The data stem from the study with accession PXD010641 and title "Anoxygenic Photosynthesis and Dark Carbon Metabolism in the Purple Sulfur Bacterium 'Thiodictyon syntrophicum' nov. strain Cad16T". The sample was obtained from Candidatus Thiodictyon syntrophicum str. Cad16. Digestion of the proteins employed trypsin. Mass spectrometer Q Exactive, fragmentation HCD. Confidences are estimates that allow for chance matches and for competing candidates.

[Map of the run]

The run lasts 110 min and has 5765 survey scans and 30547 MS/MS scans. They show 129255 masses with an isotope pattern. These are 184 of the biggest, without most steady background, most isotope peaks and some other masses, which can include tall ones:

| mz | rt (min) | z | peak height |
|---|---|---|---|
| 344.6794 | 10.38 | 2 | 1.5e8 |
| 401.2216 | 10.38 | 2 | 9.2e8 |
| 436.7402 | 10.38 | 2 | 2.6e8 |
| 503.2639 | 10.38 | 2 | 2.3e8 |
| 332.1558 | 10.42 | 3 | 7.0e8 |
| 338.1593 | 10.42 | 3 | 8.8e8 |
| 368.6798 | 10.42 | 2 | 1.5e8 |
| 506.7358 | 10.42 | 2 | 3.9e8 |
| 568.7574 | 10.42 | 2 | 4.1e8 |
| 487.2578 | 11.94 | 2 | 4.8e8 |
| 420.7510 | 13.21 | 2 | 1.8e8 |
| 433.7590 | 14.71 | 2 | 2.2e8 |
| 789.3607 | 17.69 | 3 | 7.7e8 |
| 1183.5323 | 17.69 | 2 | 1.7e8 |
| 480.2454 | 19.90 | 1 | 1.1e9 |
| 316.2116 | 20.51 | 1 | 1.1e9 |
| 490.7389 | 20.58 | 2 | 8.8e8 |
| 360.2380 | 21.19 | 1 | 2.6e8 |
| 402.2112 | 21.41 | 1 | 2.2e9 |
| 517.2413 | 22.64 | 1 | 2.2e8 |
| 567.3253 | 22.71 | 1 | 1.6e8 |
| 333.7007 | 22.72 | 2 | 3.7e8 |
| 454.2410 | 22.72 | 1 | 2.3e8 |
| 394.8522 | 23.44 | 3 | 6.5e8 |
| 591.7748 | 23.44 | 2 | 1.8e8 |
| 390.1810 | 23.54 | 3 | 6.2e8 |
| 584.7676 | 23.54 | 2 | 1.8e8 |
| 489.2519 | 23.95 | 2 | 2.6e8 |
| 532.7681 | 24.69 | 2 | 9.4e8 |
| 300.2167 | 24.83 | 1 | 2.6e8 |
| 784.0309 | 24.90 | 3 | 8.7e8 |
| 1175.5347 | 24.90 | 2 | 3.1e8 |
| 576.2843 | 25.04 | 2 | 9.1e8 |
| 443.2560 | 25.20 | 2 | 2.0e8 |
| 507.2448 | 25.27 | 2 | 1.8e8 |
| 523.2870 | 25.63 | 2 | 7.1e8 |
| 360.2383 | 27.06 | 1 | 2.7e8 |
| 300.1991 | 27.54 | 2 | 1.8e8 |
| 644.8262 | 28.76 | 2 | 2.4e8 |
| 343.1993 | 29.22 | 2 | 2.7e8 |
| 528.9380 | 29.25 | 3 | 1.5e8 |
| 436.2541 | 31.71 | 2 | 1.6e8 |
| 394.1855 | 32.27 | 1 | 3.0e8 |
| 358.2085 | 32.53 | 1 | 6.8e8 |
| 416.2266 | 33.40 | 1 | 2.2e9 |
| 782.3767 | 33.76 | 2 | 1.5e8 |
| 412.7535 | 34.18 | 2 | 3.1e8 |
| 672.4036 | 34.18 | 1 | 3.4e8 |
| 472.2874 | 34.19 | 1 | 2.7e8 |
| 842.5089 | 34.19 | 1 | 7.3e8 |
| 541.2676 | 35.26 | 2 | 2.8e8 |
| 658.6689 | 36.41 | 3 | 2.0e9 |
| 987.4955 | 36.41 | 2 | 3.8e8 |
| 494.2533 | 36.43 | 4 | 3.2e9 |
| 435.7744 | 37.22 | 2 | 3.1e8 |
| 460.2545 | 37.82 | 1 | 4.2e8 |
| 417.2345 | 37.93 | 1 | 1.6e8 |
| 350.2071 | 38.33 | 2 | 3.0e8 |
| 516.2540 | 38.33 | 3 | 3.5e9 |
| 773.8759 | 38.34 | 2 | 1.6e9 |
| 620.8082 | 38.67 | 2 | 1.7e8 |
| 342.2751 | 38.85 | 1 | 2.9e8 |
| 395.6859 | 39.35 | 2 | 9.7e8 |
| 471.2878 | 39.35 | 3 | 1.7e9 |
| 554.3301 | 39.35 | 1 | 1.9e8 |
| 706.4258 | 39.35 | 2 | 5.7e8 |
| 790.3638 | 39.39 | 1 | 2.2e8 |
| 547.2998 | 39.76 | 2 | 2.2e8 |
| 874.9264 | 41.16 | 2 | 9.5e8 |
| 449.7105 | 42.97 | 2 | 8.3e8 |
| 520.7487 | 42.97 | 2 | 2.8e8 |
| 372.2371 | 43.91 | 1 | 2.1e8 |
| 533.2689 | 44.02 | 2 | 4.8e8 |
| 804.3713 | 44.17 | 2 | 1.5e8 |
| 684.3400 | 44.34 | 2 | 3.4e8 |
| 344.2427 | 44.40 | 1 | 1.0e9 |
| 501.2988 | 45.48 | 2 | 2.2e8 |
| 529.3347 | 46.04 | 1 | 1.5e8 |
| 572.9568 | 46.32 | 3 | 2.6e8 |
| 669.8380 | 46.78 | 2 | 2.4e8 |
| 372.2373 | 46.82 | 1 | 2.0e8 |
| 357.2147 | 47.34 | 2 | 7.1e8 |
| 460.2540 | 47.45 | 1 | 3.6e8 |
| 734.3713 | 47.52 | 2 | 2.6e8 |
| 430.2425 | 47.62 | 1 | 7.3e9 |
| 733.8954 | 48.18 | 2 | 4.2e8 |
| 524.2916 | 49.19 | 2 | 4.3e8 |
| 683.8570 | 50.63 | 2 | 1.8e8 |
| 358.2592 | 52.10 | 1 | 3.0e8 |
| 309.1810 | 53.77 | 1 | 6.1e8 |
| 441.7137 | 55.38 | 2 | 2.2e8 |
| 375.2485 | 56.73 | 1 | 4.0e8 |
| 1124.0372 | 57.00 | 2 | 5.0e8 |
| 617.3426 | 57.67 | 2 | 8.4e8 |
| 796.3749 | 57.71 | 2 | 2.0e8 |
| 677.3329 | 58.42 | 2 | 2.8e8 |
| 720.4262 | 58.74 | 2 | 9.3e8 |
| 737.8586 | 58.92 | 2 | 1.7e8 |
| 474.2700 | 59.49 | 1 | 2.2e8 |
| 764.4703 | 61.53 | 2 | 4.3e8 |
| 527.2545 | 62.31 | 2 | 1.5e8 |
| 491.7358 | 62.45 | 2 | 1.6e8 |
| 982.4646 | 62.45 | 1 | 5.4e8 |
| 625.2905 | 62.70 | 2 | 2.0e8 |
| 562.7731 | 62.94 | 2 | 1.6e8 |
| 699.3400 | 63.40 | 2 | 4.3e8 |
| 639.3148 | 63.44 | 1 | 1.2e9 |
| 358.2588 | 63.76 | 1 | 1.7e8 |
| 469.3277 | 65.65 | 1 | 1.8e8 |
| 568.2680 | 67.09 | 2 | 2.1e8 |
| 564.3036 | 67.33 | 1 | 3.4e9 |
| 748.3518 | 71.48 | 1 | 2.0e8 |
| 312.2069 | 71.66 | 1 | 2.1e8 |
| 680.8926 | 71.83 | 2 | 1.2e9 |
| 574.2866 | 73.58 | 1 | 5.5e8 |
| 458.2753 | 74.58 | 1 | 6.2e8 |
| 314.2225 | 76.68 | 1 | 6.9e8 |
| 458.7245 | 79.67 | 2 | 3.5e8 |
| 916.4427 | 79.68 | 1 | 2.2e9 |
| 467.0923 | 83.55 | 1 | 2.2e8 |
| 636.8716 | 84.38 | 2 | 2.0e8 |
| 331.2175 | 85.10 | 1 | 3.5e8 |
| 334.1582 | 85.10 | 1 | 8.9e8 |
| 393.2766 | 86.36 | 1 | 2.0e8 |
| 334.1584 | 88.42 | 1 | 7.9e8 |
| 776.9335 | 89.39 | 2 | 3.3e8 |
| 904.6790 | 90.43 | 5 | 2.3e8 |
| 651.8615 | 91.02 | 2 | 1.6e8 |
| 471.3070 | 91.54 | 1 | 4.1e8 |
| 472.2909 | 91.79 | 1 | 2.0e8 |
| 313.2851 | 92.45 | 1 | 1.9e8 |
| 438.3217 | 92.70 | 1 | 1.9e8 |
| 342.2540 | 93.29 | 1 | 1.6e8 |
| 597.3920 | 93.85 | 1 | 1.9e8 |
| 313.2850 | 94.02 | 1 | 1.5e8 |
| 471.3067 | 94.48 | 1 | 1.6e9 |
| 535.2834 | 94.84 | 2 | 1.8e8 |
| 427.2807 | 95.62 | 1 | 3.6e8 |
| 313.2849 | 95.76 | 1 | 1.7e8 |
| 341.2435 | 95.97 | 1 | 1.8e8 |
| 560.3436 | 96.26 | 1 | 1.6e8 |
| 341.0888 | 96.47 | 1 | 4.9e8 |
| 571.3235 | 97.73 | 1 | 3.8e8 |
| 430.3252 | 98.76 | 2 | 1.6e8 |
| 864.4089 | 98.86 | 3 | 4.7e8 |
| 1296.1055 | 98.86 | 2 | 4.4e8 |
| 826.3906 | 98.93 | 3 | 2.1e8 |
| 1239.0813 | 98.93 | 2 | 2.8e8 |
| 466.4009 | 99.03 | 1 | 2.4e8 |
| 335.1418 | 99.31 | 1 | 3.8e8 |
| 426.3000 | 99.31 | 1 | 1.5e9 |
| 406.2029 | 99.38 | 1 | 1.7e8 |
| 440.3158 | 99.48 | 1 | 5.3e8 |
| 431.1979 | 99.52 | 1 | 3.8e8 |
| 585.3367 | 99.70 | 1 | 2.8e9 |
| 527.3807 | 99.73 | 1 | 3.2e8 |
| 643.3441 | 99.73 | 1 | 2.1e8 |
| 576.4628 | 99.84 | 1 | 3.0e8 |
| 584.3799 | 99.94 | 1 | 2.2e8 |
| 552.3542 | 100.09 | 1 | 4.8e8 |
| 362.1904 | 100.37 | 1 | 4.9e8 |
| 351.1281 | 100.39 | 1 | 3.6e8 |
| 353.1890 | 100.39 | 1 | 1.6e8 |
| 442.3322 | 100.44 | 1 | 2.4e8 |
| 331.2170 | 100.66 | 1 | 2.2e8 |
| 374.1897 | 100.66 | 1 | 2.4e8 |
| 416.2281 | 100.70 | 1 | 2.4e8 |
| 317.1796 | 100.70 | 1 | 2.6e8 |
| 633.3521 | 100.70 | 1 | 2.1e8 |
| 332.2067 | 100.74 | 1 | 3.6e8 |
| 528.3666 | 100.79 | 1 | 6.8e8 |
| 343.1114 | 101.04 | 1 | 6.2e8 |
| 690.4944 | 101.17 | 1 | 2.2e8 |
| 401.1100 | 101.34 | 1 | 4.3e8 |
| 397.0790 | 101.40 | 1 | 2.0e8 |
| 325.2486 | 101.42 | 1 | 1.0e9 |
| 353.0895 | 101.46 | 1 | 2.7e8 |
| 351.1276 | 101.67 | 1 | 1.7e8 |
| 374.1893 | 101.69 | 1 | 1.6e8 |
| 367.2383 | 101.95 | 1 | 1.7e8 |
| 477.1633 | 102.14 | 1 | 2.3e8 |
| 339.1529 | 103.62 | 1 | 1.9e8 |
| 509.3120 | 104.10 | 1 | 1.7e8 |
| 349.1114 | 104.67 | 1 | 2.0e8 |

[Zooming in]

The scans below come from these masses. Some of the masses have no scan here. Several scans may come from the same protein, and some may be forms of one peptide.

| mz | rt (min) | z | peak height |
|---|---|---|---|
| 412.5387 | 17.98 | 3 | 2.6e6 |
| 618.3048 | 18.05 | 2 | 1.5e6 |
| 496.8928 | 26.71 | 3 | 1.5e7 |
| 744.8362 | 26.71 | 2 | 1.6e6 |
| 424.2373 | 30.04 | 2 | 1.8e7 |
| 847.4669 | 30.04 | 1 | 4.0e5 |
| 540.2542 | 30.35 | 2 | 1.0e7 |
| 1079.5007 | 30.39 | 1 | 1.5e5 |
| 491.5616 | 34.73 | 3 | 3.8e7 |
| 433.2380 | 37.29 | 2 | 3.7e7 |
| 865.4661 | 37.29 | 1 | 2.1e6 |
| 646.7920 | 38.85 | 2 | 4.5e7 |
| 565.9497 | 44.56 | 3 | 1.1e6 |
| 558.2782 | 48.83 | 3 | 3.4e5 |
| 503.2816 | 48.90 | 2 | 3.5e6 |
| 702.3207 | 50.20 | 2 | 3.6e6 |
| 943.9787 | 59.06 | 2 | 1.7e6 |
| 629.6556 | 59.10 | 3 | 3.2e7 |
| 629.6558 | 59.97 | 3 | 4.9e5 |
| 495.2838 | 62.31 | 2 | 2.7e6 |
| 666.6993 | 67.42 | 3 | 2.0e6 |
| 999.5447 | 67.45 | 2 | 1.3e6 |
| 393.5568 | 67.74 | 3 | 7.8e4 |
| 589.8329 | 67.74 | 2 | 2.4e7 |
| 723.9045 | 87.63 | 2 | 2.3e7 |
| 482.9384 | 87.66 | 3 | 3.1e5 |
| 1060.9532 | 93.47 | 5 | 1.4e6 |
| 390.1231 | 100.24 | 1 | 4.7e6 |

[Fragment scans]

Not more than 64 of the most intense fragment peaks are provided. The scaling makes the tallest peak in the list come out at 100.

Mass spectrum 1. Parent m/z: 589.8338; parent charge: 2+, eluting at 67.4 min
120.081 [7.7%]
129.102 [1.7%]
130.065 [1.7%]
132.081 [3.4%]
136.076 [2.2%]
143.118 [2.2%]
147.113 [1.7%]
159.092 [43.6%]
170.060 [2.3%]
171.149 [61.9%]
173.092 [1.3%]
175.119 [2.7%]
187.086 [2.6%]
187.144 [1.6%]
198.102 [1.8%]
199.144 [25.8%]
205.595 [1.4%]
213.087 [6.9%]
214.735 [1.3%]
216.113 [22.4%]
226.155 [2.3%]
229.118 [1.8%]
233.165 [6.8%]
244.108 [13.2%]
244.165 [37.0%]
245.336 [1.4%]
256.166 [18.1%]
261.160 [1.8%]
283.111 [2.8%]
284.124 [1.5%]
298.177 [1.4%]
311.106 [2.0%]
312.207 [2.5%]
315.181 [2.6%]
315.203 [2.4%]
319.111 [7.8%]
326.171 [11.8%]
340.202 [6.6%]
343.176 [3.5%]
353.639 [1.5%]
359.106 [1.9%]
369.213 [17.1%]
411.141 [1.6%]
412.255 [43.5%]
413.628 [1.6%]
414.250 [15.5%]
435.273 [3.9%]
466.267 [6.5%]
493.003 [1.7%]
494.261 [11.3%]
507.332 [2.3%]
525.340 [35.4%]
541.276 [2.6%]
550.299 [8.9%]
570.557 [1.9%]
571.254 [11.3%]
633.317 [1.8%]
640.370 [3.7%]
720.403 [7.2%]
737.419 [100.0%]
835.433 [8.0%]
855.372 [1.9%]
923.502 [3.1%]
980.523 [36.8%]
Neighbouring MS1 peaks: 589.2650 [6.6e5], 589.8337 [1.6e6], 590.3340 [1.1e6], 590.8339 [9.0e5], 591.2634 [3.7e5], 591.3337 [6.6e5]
Best candidate: VVGWPDLPAPK (confident, 99%)
From: Photosynthetic reaction center subunit H (THSYN_31405, A0A2K8UJT6, Candidatus Thiodictyon)
Assigned peaks: 129.102 is y1-H2O+ | 147.113 is y1+ | 159.092 is imm W | 171.149 is a2+ | 199.144 is b2+ | 213.087 is int. PD | 216.113 is int. GW-CO | 226.155 is y2-H2O+ | 229.118 is int. DL | 244.108 is int. GW | 244.165 is y2+ | 256.166 is b3+ | 298.177 is y3-NH3+ | 315.203 is y3+ | 326.171 is int. PDL | 343.176 is int. VGW | 369.213 is y7++ | 412.255 is y4+ | 494.261 is int. PDLPA | 525.340 is y5+ | 640.370 is y6+ | 737.419 is y7+ | 923.502 is y8+ | 980.523 is y9+

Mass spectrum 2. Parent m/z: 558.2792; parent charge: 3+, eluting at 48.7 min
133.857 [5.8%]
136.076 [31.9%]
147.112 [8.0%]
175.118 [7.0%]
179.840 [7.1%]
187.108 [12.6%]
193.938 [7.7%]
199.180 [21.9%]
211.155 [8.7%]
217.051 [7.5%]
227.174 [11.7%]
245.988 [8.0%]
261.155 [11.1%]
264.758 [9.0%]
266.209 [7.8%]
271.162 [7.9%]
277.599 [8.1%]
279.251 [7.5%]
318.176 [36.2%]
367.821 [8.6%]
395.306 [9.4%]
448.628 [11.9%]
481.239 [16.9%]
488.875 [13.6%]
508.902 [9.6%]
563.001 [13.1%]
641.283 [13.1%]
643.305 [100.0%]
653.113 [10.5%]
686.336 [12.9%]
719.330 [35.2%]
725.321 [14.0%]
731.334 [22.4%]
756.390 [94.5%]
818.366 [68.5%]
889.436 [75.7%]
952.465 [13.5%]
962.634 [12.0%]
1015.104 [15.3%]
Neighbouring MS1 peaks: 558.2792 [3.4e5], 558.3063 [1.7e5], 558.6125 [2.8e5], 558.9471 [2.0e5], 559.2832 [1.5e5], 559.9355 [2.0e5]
Best candidate: LREEDLVSSYYGGGK (confident, 99%)
From: Photosynthetic reaction center subunit H (THSYN_31405, A0A2K8UJT6, Candidatus Thiodictyon)
Assigned peaks: 136.076 is imm Y | 147.112 is y1+ | 187.108 is y2-NH3+ | 261.155 is y3+ | 318.176 is y4+ | 481.239 is y5+ | 643.305 is b5+ | 731.334 is y7+ | 756.390 is b6+ | 818.366 is y8+

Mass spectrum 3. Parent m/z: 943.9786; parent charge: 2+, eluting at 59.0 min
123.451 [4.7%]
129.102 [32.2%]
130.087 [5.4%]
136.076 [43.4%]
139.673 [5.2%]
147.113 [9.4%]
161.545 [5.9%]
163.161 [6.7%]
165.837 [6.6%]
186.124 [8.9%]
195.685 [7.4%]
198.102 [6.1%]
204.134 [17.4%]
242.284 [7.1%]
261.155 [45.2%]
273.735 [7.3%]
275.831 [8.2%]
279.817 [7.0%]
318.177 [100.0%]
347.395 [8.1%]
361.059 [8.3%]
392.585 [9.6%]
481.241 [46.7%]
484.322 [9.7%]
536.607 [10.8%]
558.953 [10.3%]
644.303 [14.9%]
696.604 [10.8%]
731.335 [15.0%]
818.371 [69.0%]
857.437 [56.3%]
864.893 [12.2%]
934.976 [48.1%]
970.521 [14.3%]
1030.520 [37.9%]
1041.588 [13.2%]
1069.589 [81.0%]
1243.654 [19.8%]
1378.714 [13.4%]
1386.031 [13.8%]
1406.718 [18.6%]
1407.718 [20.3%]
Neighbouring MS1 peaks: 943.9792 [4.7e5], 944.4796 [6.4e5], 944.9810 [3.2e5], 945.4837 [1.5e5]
Relative to scan 2, this peptide measures about 214.13 Da heavier. Shared peaks include scan 2's y1+, y3+, y4+, y5+, y7+ and y8+. Shifted by that mass: scan 2's b5+ to 857.437 (b7+ here), b6+ to 970.521 (b8+ here).
Best candidate: ITLREEDLVSSYYGGGK (confident, 99%)
From: Photosynthetic reaction center subunit H (THSYN_31405, A0A2K8UJT6, Candidatus Thiodictyon)
Assigned peaks: 129.102 is y1-H2O+ | 130.087 is y1-NH3+ | 136.076 is imm Y | 147.113 is y1+ | 186.124 is y2-H2O+ | 204.134 is y2+ | 261.155 is y3+ | 318.177 is y4+ | 481.241 is y5+ | 484.322 is b4+ | 644.303 is y6+ | 731.335 is y7+ | 818.371 is y8+ | 857.437 is b7+ | 934.976 is precursor-H2O++ | 970.521 is b8+ | 1030.520 is y10+ | 1041.588 is a9+ | 1069.589 is b9+ | 1243.654 is b11+ | 1378.714 is a12+ | 1406.718 is b12+ | 1407.718 is b12+ 13C

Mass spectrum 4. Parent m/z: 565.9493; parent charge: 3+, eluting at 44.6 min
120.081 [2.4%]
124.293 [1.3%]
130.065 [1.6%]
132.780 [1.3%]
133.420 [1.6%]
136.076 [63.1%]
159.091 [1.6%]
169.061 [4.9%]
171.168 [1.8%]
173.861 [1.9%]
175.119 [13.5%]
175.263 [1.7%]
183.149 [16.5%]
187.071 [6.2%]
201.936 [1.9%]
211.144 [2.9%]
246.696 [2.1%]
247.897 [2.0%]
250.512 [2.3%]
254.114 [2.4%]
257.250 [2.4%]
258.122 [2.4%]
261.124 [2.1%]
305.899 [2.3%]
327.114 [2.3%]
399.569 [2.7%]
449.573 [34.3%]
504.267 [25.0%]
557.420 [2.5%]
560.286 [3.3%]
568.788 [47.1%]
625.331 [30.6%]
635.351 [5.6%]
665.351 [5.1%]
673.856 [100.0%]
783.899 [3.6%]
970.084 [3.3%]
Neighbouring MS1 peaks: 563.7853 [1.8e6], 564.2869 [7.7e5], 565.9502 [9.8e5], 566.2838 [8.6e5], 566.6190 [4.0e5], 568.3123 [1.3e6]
Best candidate: EGYPLESERSPYIR (confident, 99%)
From: Photosynthetic reaction center subunit H (THSYN_31405, A0A2K8UJT6, Candidatus Thiodictyon)
Assigned peaks: 136.076 is imm Y | 169.061 is b2-H2O+ | 175.119 is y1+ | 183.149 is int. PL-CO | 187.071 is b2+ | 211.144 is int. PL | 261.124 is int. YP | 449.573 is y11+++ | 504.267 is y8++ | 568.788 is y9++ | 625.331 is y10++ | 635.351 is y5+ | 673.856 is y11++ | 783.899 is y13++

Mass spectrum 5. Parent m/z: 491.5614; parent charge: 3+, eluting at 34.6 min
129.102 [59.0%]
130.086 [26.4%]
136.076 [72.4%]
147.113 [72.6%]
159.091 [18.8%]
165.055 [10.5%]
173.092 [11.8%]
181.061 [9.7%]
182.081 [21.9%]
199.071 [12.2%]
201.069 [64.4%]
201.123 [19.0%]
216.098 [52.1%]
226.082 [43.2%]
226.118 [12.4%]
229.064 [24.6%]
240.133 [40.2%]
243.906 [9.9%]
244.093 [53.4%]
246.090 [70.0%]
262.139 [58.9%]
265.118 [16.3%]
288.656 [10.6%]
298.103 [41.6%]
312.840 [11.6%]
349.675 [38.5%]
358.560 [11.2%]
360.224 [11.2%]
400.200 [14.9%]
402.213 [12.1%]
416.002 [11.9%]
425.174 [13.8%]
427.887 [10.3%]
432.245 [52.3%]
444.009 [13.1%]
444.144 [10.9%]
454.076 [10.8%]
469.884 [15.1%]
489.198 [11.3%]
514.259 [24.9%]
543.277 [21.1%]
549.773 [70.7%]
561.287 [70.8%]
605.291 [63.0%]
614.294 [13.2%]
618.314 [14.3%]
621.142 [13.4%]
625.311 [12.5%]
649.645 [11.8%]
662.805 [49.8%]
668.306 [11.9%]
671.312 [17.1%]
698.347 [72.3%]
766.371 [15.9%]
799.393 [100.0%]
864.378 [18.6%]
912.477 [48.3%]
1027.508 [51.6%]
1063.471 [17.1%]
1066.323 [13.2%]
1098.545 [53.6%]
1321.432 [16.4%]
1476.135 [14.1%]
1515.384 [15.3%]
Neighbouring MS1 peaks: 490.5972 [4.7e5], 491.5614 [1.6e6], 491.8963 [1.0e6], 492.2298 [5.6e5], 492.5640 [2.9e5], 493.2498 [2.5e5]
Best candidate: MNEADLTHEGLDK (confident, 99%)
From: Photosynthetic reaction center subunit H (THSYN_31405, A0A2K8UJT6, Candidatus Thiodictyon)
Assigned peaks: 129.102 is y1-H2O+ | 130.086 is y1-NH3+ | 147.113 is y1+ | 216.098 is int. NE-CO | 226.082 is int. NE-H2O | 229.064 is b2-NH3+ | 244.093 is int. NE | 246.090 is b2+ | 262.139 is y2+ | 349.675 is y6++ | 400.200 is y7++ | 432.245 is y4+ | 514.259 is y9++ | 543.277 is y5-H2O+ | 549.773 is y10++ | 561.287 is y5+ | 605.291 is y11-H2O++ | 614.294 is y11++ | 662.805 is y12-NH3++ | 671.312 is y12++ | 698.347 is y6+ | 799.393 is y7+ | 912.477 is y8+ | 1027.508 is y9+ | 1098.545 is y10+

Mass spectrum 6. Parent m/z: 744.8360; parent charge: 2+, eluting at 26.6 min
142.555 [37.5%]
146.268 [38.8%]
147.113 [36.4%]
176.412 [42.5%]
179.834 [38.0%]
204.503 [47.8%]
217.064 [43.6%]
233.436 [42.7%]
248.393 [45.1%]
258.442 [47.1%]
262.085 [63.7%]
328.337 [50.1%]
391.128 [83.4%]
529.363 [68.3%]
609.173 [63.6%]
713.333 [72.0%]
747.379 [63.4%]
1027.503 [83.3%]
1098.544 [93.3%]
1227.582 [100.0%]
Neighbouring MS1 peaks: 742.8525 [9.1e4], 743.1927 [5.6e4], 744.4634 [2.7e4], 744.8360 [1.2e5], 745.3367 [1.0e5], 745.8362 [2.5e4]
Relative to scan 5, the neutral mass is about 16.00 Da heavier. The peaks in common include scan 5's y1+, y9+ and y10+. Shifted by that mass: that scan's b2+ to 262.085.
Best candidate: M[Oxidation]NEADLTHEGLDK (probable, 90%)
From: Photosynthetic reaction center subunit H (THSYN_31405, A0A2K8UJT6, Candidatus Thiodictyon)
Assigned peaks: 147.113 is y1+ | 262.085 is b2+ | 391.128 is b3+ | 1027.503 is y9+ | 1098.544 is y10+ | 1227.582 is y11+

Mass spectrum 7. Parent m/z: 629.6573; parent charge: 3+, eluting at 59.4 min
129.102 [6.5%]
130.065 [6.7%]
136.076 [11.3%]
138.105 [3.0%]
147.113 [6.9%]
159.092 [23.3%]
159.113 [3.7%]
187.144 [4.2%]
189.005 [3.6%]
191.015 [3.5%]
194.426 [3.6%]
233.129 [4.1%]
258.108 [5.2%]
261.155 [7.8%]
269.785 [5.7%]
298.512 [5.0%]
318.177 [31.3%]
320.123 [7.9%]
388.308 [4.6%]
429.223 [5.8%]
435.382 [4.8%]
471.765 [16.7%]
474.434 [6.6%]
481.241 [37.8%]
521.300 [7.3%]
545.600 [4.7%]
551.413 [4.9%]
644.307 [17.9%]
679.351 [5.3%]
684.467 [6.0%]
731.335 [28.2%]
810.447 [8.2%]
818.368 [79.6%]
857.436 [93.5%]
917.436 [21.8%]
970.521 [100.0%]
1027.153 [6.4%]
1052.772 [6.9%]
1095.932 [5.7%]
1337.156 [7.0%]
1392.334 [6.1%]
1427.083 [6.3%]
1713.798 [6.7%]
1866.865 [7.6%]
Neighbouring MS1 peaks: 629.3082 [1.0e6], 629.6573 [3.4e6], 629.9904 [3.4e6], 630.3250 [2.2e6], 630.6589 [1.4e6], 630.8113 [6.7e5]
The same neutral mass as scan 3, at another charge and at about the same time. The peaks in common include that scan's b8+, y1+, y3+, y4+, y5+, y6+, y7+ and y8+.
Best candidate: ITLREEDLVSSYYGGGK (confident, 99%)
From: Photosynthetic reaction center subunit H (THSYN_31405, A0A2K8UJT6, Candidatus Thiodictyon)
Assigned peaks: 129.102 is y1-H2O+ | 136.076 is imm Y | 147.113 is y1+ | 187.144 is a2+ | 261.155 is y3+ | 318.177 is y4+ | 429.223 is b7++ | 481.241 is y5+ | 644.307 is y6+ | 731.335 is y7+ | 818.368 is y8+ | 857.436 is b7+ | 917.436 is y9+ | 970.521 is b8+

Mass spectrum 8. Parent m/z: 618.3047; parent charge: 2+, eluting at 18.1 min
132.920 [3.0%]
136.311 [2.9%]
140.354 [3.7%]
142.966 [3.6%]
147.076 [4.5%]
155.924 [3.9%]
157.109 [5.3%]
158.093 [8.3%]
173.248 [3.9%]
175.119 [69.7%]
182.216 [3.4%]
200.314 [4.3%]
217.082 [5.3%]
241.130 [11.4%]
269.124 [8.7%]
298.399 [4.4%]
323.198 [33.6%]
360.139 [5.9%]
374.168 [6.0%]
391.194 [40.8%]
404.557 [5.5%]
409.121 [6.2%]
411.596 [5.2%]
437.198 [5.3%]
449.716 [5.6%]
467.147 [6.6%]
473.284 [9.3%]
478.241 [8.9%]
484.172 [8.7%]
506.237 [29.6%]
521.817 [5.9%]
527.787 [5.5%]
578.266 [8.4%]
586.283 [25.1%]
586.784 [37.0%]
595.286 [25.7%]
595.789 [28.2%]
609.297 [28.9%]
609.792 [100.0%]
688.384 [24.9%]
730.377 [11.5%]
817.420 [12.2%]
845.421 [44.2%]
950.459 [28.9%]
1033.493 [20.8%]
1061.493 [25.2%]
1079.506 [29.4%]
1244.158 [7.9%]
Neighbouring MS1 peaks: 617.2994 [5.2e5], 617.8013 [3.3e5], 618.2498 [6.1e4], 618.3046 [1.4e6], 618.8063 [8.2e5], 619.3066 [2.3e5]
Best candidate: REGYPLESER (confident, 99%)
From: Photosynthetic reaction center subunit H (THSYN_31405, A0A2K8UJT6, Candidatus Thiodictyon)
Assigned peaks: 157.109 is y1-H2O+ | 158.093 is y1-NH3+ | 175.119 is y1+ | 217.082 is int. ES | 269.124 is b2-NH3+ | 374.168 is y3-NH3+ | 391.194 is y3+ | 478.241 is a4+ | 506.237 is b4+ | 609.297 is precursor-H2O++ | 609.792 is precursor-NH3++ | 730.377 is y6+ | 817.420 is a7+ | 845.421 is b7+ | 950.459 is y8+ | 1033.493 is a9+ | 1061.493 is b9+ | 1079.506 is y9+

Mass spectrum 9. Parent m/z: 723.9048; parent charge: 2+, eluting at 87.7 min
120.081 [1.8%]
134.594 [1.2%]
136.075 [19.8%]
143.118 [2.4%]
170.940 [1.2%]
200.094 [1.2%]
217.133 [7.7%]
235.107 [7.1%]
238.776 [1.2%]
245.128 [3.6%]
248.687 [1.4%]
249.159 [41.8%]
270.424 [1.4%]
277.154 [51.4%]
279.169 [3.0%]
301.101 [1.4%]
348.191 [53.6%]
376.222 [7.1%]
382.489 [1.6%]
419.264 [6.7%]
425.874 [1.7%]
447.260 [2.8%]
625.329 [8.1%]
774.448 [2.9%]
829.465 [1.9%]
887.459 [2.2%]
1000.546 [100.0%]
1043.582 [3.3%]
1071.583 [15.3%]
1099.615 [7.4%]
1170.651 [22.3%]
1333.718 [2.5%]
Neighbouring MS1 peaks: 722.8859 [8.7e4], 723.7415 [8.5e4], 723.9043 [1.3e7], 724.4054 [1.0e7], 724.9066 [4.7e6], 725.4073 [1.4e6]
Best candidate: LYAVPERLEPFL (confident, 99%)
From: Photosynthetic reaction center subunit H (THSYN_31405, A0A2K8UJT6, Candidatus Thiodictyon)
Assigned peaks: 120.081 is imm F | 136.075 is imm Y | 217.133 is int. PF-CO | 235.107 is int. YA | 245.128 is int. PF | 249.159 is a2+ | 277.154 is b2+ | 279.169 is y2+ | 348.191 is b3+ | 376.222 is y3+ | 419.264 is a4+ | 447.260 is b4+ | 625.329 is int. PERLE | 774.448 is y6+ | 829.465 is b7+ | 1000.546 is y8+ | 1043.582 is a9+ | 1071.583 is b9+ | 1099.615 is y9+ | 1170.651 is y10+ | 1333.718 is y11+

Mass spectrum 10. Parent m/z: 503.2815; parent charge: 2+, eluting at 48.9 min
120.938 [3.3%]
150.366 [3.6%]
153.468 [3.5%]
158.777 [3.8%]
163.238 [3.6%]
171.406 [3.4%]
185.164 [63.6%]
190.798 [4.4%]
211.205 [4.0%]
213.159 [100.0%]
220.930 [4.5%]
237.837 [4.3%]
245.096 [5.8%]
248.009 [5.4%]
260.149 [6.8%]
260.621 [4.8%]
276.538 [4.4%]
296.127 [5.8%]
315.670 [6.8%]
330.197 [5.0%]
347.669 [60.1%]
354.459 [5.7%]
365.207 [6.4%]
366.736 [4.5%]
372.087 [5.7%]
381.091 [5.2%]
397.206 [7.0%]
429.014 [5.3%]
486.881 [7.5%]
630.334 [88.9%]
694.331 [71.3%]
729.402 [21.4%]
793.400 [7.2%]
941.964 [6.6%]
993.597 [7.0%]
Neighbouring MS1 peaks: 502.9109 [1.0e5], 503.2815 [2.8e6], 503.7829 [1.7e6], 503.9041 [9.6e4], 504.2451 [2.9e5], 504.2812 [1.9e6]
Best candidate: VLVPM[Oxidation]GFAR (probable, 90%)
From: Photosynthetic reaction center subunit H (THSYN_31405, A0A2K8UJT6, Candidatus Thiodictyon)
Assigned peaks: 185.164 is a2+ | 213.159 is b2+ | 245.096 is int. PM[Oxidation] | 315.670 is y6-CH4SO++ | 347.669 is y6++ | 365.207 is y7-CH4SO++ | 397.206 is y7++ | 630.334 is y6-CH4SO+ | 694.331 is y6+ | 729.402 is y7-CH4SO+ | 793.400 is y7+

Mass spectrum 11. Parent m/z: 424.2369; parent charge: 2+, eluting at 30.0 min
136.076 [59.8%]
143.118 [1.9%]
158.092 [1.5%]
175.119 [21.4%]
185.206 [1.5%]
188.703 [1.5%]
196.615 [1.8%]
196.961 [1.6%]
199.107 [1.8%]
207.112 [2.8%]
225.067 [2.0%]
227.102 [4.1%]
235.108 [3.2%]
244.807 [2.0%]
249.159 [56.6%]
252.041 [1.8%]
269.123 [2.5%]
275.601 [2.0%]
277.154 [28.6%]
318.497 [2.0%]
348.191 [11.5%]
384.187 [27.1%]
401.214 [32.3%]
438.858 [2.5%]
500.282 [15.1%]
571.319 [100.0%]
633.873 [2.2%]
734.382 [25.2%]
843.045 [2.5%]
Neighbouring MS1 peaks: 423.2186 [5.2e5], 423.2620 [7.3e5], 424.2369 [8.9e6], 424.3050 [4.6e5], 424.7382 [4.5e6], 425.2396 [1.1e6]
Compared with scan 9, this peptide measures about 599.34 Da lighter. The peaks in common include that scan's b2+ and b3+. Shifted by that mass: scan 9's y6+ to 175.119 (y1+ here), y8+ to 401.214 (y3+ here), y9+ to 500.282 (y4+ here), y10+ to 571.319 (y5+ here), y11+ to 734.382 (y6+ here).
Best candidate: LYAVPER (confident, 99%)
From: Photosynthetic reaction center subunit H (THSYN_31405, A0A2K8UJT6, Candidatus Thiodictyon)
Assigned peaks: 136.076 is imm Y | 158.092 is y1-NH3+ | 175.119 is y1+ | 199.107 is int. PE-CO | 207.112 is int. YA-CO | 227.102 is int. PE | 235.108 is int. YA | 249.159 is a2+ | 277.154 is b2+ | 348.191 is b3+ | 384.187 is y3-NH3+ | 401.214 is y3+ | 500.282 is y4+ | 571.319 is y5+ | 734.382 is y6+

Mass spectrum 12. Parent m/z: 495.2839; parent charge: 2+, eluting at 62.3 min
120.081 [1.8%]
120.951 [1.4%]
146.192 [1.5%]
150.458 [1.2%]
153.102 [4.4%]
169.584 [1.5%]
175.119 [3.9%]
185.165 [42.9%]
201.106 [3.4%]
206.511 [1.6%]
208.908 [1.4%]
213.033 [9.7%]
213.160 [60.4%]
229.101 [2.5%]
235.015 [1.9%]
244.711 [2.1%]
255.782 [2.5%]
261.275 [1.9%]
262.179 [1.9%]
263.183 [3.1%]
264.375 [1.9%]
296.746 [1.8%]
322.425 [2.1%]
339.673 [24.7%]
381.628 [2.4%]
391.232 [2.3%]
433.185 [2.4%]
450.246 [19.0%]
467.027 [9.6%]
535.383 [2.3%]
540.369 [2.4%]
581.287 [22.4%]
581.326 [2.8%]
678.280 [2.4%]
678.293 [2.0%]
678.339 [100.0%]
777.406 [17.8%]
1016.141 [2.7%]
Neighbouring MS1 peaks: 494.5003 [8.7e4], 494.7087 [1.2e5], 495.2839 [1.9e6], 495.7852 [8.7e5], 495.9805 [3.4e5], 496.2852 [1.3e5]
Compared with scan 10, the neutral mass is about 16.00 Da lighter. Shared peaks include that scan's b2+. Moved by the same mass, divided by the ion's charge: scan 10's y6+ to 678.339, y6++ to 339.673, y7+ to 777.406.
Best candidate: VLVPMGFAR (confident, 99%)
From: Photosynthetic reaction center subunit H (THSYN_31405, A0A2K8UJT6, Candidatus Thiodictyon)
Assigned peaks: 120.081 is imm F | 175.119 is y1+ | 185.165 is a2+ | 201.106 is int. PM-CO | 213.160 is b2+ | 229.101 is int. PM | 339.673 is y6++ | 450.246 is y4+ | 581.287 is y5+ | 678.339 is y6+ | 777.406 is y7+

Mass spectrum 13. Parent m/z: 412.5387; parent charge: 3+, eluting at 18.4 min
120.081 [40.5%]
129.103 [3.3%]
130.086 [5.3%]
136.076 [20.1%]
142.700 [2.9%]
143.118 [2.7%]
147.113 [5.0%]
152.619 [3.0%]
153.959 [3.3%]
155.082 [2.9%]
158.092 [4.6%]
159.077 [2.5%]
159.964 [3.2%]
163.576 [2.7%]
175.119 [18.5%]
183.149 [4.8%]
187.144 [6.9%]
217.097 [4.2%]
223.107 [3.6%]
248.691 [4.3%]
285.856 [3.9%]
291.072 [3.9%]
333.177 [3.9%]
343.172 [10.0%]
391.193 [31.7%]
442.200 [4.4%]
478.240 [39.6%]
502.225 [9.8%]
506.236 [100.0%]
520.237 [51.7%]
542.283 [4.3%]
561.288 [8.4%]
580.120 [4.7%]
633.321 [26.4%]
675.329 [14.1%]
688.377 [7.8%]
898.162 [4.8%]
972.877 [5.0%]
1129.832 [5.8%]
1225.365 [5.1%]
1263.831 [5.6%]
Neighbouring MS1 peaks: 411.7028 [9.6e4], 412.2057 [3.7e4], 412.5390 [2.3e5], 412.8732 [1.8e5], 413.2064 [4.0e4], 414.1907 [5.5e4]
Same neutral mass as scan 8, at another charge and at about the same time. Recurring here: that scan's b4+, y1+ and y3+.
Best candidate: REGYPLESER (confident, 99%)
From: Photosynthetic reaction center subunit H (THSYN_31405, A0A2K8UJT6, Candidatus Thiodictyon)
Assigned peaks: 136.076 is imm Y | 158.092 is y1-NH3+ | 163.576 is b3-NH3++ | 175.119 is y1+ | 343.172 is b3+ | 391.193 is y3+ | 478.240 is a4+ | 502.225 is y4-H2O+ | 506.236 is b4+ | 520.237 is y4+ | 633.321 is y5+

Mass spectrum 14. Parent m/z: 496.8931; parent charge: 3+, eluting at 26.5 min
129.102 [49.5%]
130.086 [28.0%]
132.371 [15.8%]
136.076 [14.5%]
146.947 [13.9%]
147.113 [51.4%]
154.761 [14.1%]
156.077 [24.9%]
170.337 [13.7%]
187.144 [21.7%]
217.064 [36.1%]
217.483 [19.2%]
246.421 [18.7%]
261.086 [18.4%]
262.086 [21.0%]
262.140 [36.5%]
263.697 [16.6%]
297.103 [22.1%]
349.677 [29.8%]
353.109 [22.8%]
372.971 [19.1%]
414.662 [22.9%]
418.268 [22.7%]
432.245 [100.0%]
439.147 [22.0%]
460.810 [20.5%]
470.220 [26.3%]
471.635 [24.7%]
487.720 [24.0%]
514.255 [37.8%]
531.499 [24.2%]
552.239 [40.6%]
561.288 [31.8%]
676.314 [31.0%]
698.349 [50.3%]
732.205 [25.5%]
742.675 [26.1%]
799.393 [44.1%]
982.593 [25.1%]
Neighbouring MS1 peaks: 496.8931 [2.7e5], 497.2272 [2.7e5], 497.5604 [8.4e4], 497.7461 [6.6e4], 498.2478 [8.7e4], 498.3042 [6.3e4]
Relative to scan 5, this peptide measures about 16.00 Da heavier. The peaks in common include that scan's y1+, y2+, y4+, y5+, y6+, y6++, y7+ and y9++. Moved by the same mass: that scan's b2+ to 262.086.
Best candidate: M[Oxidation]NEADLTHEGLDK (confident, 99%)
From: Photosynthetic reaction center subunit H (THSYN_31405, A0A2K8UJT6, Candidatus Thiodictyon)
Assigned peaks: 129.102 is y1-H2O+ | 130.086 is y1-NH3+ | 147.113 is y1+ | 262.086 is b2+ | 262.140 is y2+ | 349.677 is y6++ | 432.245 is y4+ | 514.255 is y9++ | 561.288 is y5+ | 698.349 is y6+ | 799.393 is y7+

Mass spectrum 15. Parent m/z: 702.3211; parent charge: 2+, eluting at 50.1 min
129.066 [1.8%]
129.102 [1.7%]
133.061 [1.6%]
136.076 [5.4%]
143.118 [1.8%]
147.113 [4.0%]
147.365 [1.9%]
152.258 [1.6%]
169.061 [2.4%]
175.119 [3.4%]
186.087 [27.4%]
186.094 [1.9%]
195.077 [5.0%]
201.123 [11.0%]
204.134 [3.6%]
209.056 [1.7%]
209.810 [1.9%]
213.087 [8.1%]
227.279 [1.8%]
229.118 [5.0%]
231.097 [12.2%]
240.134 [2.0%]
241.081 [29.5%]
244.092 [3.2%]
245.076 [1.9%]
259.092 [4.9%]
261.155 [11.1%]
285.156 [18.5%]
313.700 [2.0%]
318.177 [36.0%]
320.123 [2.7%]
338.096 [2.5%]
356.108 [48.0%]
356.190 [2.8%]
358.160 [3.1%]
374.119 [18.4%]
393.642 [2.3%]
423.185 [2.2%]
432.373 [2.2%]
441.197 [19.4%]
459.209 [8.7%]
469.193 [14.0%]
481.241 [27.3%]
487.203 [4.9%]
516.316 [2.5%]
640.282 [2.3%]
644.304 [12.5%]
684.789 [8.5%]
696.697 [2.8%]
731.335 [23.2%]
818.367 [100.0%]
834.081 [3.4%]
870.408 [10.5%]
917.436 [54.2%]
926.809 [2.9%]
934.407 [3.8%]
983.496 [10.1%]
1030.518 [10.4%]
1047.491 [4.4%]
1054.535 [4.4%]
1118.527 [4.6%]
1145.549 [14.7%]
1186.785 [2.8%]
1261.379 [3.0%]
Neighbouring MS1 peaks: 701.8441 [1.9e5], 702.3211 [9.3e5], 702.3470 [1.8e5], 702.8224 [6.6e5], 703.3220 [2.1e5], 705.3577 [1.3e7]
Compared with scan 2, this peptide measures about 269.19 Da lighter. Recurring here: that scan's y1+, y3+, y4+, y5+, y7+ and y8+. Moved by the same mass: scan 2's b5+ to 374.119 (b3+ here), b6+ to 487.203 (b4+ here).
Best candidate: EEDLVSSYYGGGK (confident, 99%)
From: Photosynthetic reaction center subunit H (THSYN_31405, A0A2K8UJT6, Candidatus Thiodictyon)
Assigned peaks: 129.102 is y1-H2O+ | 136.076 is imm Y | 147.113 is y1+ | 201.123 is int. DL-CO | 204.134 is y2+ | 229.118 is int. DL | 231.097 is a2+ | 241.081 is b2-H2O+ | 245.076 is int. ED | 259.092 is b2+ | 261.155 is y3+ | 318.177 is y4+ | 356.108 is b3-H2O+ | 358.160 is int. EDL | 374.119 is b3+ | 459.209 is a4+ | 469.193 is b4-H2O+ | 481.241 is y5+ | 487.203 is b4+ | 644.304 is y6+ | 731.335 is y7+ | 818.367 is y8+ | 917.436 is y9+ | 1030.518 is y10+ | 1145.549 is y11+
Apparently also in the isolation window: ANVALTSNYM[Oxidation]FR, charge 2, m/z 701.85; its peaks: 175.119 is y1+ | 186.087 is b2+ | 285.156 is b3+ | 356.190 is b4+ | 934.407 is y7+ | 1047.491 is y8+ | 1118.527 is y9+

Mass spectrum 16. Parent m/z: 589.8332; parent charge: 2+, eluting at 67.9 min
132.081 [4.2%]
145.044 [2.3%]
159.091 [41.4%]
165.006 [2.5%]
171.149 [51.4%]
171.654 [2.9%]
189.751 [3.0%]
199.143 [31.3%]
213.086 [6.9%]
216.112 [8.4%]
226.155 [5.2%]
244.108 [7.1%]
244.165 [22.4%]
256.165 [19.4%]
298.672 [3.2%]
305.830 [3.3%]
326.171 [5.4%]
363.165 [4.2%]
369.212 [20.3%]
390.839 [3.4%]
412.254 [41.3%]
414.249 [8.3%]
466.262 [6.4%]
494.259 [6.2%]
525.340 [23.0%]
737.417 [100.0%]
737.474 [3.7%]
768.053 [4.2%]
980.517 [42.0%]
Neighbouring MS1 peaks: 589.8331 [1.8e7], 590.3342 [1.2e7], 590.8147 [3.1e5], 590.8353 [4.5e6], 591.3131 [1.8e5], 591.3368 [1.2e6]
The same precursor as scan 1. Shared peaks include scan 1's b2+, b3+, y2+, y4+, y5+, y7+, y7++ and y9+.
Best candidate: VVGWPDLPAPK (confident, 99%)
From: Photosynthetic reaction center subunit H (THSYN_31405, A0A2K8UJT6, Candidatus Thiodictyon)
Assigned peaks: 159.091 is imm W | 171.149 is a2+ | 199.143 is b2+ | 213.086 is int. PD | 216.112 is int. GW-CO | 226.155 is y2-H2O+ | 244.108 is int. GW | 244.165 is y2+ | 256.165 is b3+ | 326.171 is int. PDL | 369.212 is y7++ | 412.254 is y4+ | 494.259 is int. PDLPA | 525.340 is y5+ | 737.417 is y7+ | 980.517 is y9+

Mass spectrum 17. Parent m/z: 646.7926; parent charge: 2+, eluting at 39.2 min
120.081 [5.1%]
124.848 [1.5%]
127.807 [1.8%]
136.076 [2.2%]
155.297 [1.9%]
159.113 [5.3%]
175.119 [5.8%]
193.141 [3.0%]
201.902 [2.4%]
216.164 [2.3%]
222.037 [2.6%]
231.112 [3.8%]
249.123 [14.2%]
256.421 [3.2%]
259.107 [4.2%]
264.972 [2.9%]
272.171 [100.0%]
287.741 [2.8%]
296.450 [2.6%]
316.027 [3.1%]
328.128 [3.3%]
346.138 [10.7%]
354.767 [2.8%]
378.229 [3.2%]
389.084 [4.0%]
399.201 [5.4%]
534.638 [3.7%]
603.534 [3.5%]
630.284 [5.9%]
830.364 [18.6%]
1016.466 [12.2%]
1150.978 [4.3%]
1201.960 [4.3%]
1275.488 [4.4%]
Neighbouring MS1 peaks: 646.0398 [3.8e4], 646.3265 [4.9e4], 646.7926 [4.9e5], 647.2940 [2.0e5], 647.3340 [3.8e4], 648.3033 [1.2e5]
Best candidate: EFSVAEGDADPR (probable, 90%)
From: Photosynthetic reaction center subunit H (THSYN_31405, A0A2K8UJT6, Candidatus Thiodictyon)
Assigned peaks: 120.081 is imm F | 175.119 is y1+ | 249.123 is a2+ | 259.107 is b2-H2O+ | 272.171 is y2+ | 346.138 is b3-H2O+ | 630.284 is y6+ | 830.364 is y8+ | 1016.466 is y10+

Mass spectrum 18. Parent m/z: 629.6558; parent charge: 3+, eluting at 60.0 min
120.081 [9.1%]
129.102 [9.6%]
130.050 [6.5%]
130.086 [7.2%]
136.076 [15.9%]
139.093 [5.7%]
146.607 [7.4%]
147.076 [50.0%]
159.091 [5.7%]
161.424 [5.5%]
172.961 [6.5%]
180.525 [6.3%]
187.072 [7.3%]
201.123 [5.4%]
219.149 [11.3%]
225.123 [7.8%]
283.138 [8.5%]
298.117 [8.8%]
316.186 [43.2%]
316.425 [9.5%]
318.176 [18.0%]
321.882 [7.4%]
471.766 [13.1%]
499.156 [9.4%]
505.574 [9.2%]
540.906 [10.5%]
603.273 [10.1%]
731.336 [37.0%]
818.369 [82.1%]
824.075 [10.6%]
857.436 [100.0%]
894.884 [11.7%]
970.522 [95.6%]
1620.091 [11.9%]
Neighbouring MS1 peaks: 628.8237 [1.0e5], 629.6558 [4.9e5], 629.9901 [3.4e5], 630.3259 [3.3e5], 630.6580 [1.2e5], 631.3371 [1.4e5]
Same neutral mass as scan 3, at another charge. Recurring here: that scan's b7+, b8+, y4+, y7+ and y8+.
Best candidate: ITLREEDLVSSYYGGGK (probable, 90%)
From: Photosynthetic reaction center subunit H (THSYN_31405, A0A2K8UJT6, Candidatus Thiodictyon)
Assigned peaks: 129.102 is y1-H2O+ | 130.086 is y1-NH3+ | 136.076 is imm Y | 318.176 is y4+ | 731.336 is y7+ | 818.369 is y8+ | 857.436 is b7+ | 970.522 is b8+

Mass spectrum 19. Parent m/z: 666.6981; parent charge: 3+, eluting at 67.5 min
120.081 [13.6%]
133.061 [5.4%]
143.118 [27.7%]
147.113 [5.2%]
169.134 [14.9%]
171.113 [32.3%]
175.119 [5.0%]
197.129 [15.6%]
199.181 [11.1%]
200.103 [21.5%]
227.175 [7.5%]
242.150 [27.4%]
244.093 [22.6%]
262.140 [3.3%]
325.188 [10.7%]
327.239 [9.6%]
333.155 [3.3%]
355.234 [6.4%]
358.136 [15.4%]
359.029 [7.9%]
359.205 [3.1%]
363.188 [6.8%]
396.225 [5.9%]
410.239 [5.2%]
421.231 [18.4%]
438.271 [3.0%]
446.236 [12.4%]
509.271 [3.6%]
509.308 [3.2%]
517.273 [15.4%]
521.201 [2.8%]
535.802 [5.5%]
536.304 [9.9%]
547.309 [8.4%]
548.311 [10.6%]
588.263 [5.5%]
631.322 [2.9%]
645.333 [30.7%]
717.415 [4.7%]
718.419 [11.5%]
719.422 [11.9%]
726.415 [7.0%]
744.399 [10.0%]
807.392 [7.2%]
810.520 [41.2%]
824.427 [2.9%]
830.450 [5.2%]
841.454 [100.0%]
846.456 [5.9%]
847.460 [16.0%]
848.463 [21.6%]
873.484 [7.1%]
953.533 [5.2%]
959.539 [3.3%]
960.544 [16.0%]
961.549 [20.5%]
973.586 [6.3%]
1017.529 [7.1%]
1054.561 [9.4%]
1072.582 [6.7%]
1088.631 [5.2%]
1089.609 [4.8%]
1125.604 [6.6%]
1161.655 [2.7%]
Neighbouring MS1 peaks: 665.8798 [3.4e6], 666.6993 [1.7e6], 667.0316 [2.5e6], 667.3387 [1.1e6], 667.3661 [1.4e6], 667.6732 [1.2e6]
Best candidate: VAAITAAQFANVPVQASPSR (confident, 99%)
From: Photosynthetic reaction center subunit H (THSYN_31405, A0A2K8UJT6, Candidatus Thiodictyon)
Assigned peaks: 120.081 is imm F | 143.118 is a2+ | 169.134 is int. VP-CO | 171.113 is b2+ | 175.119 is y1+ | 197.129 is int. VP | 200.103 is int. AQ | 242.150 is b3+ | 325.188 is int. PVQ | 327.239 is a4+ | 333.155 is int. FAN | 355.234 is b4+ | 359.205 is y3+ | 396.225 is int. PVQA | 410.239 is int. NVPV | 421.231 is y8++ | 438.271 is b5-H2O+ | 446.236 is y4+ | 509.308 is b6-H2O+ | 517.273 is y5+ | 645.333 is y6+ | 726.415 is b8+ | 744.399 is y7+ | 824.427 is y8-NH3+ | 841.454 is y8+ | 873.484 is b9+ | 1054.561 is y10+ | 1125.604 is y11+

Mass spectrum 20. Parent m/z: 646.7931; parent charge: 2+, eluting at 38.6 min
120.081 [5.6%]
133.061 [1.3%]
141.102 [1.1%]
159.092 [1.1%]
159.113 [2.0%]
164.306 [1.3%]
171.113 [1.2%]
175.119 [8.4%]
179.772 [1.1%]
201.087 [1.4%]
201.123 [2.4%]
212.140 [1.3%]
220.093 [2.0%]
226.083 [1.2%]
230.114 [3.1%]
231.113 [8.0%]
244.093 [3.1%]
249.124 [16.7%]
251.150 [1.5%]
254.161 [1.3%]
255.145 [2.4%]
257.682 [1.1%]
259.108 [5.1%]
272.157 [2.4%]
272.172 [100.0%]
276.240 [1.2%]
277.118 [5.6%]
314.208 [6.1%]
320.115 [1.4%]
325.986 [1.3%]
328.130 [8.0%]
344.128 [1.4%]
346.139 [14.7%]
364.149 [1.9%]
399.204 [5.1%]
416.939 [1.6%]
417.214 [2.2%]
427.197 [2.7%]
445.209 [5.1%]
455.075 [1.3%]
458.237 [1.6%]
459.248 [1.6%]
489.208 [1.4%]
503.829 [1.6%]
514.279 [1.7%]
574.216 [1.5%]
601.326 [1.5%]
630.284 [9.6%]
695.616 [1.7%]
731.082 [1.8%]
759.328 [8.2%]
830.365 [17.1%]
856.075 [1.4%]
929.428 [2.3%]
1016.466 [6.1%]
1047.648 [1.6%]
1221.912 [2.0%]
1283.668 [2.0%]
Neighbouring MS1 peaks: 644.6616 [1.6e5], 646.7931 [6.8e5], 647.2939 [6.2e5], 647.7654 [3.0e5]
Same precursor as scan 17. The peaks in common include that scan's y1+, y2+, y6+, y8+ and y10+.
Best candidate: EFSVAEGDADPR (confident, 99%)
From: Photosynthetic reaction center subunit H (THSYN_31405, A0A2K8UJT6, Candidatus Thiodictyon)
Assigned peaks: 120.081 is imm F | 171.113 is int. VA | 175.119 is y1+ | 201.087 is int. AE | 244.093 is int. GDA | 249.124 is a2+ | 254.161 is y2-H2O+ | 255.145 is y2-NH3+ | 259.108 is b2-H2O+ | 272.172 is y2+ | 277.118 is b2+ | 346.139 is b3-H2O+ | 364.149 is b3+ | 445.209 is b4-H2O+ | 458.237 is y4+ | 630.284 is y6+ | 759.328 is y7+ | 830.365 is y8+ | 929.428 is y9+ | 1016.466 is y10+

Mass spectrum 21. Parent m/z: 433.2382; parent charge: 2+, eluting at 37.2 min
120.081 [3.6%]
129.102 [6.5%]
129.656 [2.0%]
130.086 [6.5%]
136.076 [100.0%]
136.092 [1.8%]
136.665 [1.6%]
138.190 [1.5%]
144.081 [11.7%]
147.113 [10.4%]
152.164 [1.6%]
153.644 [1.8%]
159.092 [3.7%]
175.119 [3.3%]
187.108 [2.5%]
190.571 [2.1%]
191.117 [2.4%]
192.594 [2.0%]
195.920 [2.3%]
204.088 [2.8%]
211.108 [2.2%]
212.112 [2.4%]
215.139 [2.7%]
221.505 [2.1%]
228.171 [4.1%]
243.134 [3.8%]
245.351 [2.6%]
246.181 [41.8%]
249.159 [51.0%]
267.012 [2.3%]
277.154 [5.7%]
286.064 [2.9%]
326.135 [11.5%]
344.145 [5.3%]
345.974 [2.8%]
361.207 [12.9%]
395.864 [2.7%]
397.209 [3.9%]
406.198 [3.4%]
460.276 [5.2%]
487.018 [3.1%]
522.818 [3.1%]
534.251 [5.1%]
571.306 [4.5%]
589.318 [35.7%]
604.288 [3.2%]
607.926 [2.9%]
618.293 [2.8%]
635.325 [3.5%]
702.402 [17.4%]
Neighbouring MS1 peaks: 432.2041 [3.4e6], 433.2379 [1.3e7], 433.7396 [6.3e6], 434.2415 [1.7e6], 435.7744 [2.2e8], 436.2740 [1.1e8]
Best candidate: YLEVDVK (confident, 99%)
From: Photosynthetic reaction center subunit H (THSYN_31405, A0A2K8UJT6, Candidatus Thiodictyon)
Assigned peaks: 129.102 is y1-H2O+ | 130.086 is y1-NH3+ | 136.076 is imm Y | 147.113 is y1+ | 215.139 is int. LE-CO | 228.171 is y2-H2O+ | 243.134 is int. LE | 246.181 is y2+ | 249.159 is a2+ | 277.154 is b2+ | 326.135 is int. EVD-H2O | 344.145 is int. EVD | 361.207 is y3+ | 406.198 is b3+ | 460.276 is y4+ | 571.306 is y5-H2O+ | 589.318 is y5+ | 702.402 is y6+

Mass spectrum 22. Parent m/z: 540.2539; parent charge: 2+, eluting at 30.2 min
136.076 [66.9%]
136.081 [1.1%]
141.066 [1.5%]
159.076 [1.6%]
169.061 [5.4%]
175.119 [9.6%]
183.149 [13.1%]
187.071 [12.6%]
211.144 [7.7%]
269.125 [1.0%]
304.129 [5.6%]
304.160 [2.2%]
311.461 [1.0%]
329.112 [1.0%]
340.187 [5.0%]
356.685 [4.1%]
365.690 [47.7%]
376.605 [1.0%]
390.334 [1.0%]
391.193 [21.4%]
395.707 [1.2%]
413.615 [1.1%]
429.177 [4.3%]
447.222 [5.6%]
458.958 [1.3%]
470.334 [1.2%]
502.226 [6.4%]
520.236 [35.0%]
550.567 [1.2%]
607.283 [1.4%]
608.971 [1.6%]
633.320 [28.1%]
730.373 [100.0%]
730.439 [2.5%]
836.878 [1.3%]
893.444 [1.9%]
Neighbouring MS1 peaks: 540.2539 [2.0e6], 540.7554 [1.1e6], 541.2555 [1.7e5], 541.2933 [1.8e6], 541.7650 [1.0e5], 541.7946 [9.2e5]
Against scan 13, the neutral mass is about 156.10 Da lighter. Shared peaks include that scan's y1+, y3+, y4+ and y5+. Shifted by that mass: scan 13's b3+ to 187.071 (b2+ here).
Best candidate: EGYPLESER (confident, 99%)
From: Photosynthetic reaction center subunit H (THSYN_31405, A0A2K8UJT6, Candidatus Thiodictyon)
Assigned peaks: 136.076 is imm Y | 159.076 is a2+ | 169.061 is b2-H2O+ | 175.119 is y1+ | 183.149 is int. PL-CO | 187.071 is b2+ | 211.144 is int. PL | 304.160 is y2+ | 340.187 is int. PLE | 356.685 is y6-H2O++ | 365.690 is y6++ | 391.193 is y3+ | 429.177 is b4-H2O+ | 447.222 is y7++ | 502.226 is y4-H2O+ | 520.236 is y4+ | 633.320 is y5+ | 730.373 is y6+ | 893.444 is y7+

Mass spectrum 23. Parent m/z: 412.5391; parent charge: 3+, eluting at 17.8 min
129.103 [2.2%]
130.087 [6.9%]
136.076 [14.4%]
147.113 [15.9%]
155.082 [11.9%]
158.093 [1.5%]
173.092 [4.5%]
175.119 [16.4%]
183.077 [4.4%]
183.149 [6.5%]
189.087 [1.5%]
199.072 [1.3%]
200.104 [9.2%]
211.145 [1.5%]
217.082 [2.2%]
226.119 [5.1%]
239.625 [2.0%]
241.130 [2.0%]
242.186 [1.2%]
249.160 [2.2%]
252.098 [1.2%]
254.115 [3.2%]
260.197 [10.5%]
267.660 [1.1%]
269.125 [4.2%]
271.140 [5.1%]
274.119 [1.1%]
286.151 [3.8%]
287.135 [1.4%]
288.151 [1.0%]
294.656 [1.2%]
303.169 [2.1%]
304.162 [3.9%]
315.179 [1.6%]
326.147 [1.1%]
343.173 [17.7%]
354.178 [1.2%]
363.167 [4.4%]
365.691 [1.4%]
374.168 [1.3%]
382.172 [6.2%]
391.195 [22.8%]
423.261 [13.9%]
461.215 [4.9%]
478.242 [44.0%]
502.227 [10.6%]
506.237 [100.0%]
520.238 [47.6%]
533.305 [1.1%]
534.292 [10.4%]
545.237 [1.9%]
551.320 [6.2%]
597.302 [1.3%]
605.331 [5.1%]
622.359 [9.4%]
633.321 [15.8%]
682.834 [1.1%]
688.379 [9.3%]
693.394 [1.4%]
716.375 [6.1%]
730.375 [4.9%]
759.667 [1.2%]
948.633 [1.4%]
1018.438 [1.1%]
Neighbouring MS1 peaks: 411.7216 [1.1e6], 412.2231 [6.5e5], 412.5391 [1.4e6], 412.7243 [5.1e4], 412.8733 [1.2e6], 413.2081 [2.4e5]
Same neutral mass as scan 8, in a different charge state and at about the same time. Recurring here: that scan's b4+, y1+, y3+ and y6+.
Best candidate: REGYPLESER (confident, 99%)
From: Photosynthetic reaction center subunit H (THSYN_31405, A0A2K8UJT6, Candidatus Thiodictyon)
Assigned peaks: 136.076 is imm Y | 158.093 is y1-NH3+ | 175.119 is y1+ | 183.149 is int. PL-CO | 189.087 is int. ES-CO | 199.072 is int. ES-H2O | 211.145 is int. PL | 217.082 is int. ES | 269.125 is b2-NH3+ | 286.151 is b2+ | 287.135 is y2-NH3+ | 304.162 is y2+ | 315.179 is a3+ | 326.147 is b3-NH3+ | 343.173 is b3+ | 365.691 is y6++ | 374.168 is y3-NH3+ | 391.195 is y3+ | 478.242 is a4+ | 502.227 is y4-H2O+ | 506.237 is b4+ | 520.238 is y4+ | 633.321 is y5+ | 688.379 is a6+ | 716.375 is b6+ | 730.375 is y6+
Apparently also in the isolation window: EAAQYLK, charge 2, m/z 411.72; its peaks: 147.113 is y1+ | 260.197 is y2+ | 423.261 is y3+ | 551.320 is y4+ | 622.359 is y5+ | 693.394 is y6+

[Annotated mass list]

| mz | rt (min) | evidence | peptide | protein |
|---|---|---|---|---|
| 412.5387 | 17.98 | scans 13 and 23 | REGYPLESER | Photosynthetic reaction center subunit H (A0A2K8UJT6) |
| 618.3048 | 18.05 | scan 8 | REGYPLESER | Photosynthetic reaction center subunit H (A0A2K8UJT6) |
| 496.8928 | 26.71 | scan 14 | M[Oxidation]NEADLTHEGLDK | Photosynthetic reaction center subunit H (A0A2K8UJT6) |
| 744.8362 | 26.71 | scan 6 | M[Oxidation]NEADLTHEGLDK | Photosynthetic reaction center subunit H (A0A2K8UJT6) |
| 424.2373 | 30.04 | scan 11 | LYAVPER | Photosynthetic reaction center subunit H (A0A2K8UJT6) |
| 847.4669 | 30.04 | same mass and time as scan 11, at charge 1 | LYAVPER | Photosynthetic reaction center subunit H (A0A2K8UJT6) |
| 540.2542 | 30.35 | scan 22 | EGYPLESER | Photosynthetic reaction center subunit H (A0A2K8UJT6) |
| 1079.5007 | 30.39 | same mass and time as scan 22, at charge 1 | EGYPLESER | Photosynthetic reaction center subunit H (A0A2K8UJT6) |
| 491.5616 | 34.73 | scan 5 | MNEADLTHEGLDK | Photosynthetic reaction center subunit H (A0A2K8UJT6) |
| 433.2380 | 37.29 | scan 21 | YLEVDVK | Photosynthetic reaction center subunit H (A0A2K8UJT6) |
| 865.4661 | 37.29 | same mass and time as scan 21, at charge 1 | YLEVDVK | Photosynthetic reaction center subunit H (A0A2K8UJT6) |
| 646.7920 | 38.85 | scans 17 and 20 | EFSVAEGDADPR | Photosynthetic reaction center subunit H (A0A2K8UJT6) |
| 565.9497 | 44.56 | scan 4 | EGYPLESERSPYIR | Photosynthetic reaction center subunit H (A0A2K8UJT6) |
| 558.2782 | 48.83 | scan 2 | LREEDLVSSYYGGGK | Photosynthetic reaction center subunit H (A0A2K8UJT6) |
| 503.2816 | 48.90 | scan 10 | VLVPM[Oxidation]GFAR | Photosynthetic reaction center subunit H (A0A2K8UJT6) |
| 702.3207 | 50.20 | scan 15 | EEDLVSSYYGGGK | Photosynthetic reaction center subunit H (A0A2K8UJT6) |
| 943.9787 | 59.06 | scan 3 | ITLREEDLVSSYYGGGK | Photosynthetic reaction center subunit H (A0A2K8UJT6) |
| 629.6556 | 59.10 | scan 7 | ITLREEDLVSSYYGGGK | Photosynthetic reaction center subunit H (A0A2K8UJT6) |
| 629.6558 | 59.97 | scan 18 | ITLREEDLVSSYYGGGK | Photosynthetic reaction center subunit H (A0A2K8UJT6) |
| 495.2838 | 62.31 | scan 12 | VLVPMGFAR | Photosynthetic reaction center subunit H (A0A2K8UJT6) |
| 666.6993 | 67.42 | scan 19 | VAAITAAQFANVPVQASPSR | Photosynthetic reaction center subunit H (A0A2K8UJT6) |
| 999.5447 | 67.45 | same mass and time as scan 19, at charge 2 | VAAITAAQFANVPVQASPSR | Photosynthetic reaction center subunit H (A0A2K8UJT6) |
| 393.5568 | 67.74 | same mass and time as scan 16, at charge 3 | VVGWPDLPAPK | Photosynthetic reaction center subunit H (A0A2K8UJT6) |
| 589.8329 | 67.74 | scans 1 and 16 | VVGWPDLPAPK | Photosynthetic reaction center subunit H (A0A2K8UJT6) |
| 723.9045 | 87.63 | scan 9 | LYAVPERLEPFL | Photosynthetic reaction center subunit H (A0A2K8UJT6) |
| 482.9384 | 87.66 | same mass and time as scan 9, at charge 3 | LYAVPERLEPFL | Photosynthetic reaction center subunit H (A0A2K8UJT6) |
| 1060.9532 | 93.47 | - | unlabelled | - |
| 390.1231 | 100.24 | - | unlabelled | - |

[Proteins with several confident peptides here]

- Scans 1, 2, 3, 4, 5, 6, 7, 8, 9, 10, 11, 12, 13, 14, 15, 16, 17, 18, 19, 20, 21, 22 and 23: 14 peptides of Photosynthetic reaction center subunit H (THSYN_31405, A0A2K8UJT6, Candidatus Thiodictyon). These scans cover residues 36-61, 116-128, 137-148, 177-183, 188-196 and 206-254 of its 254 residues.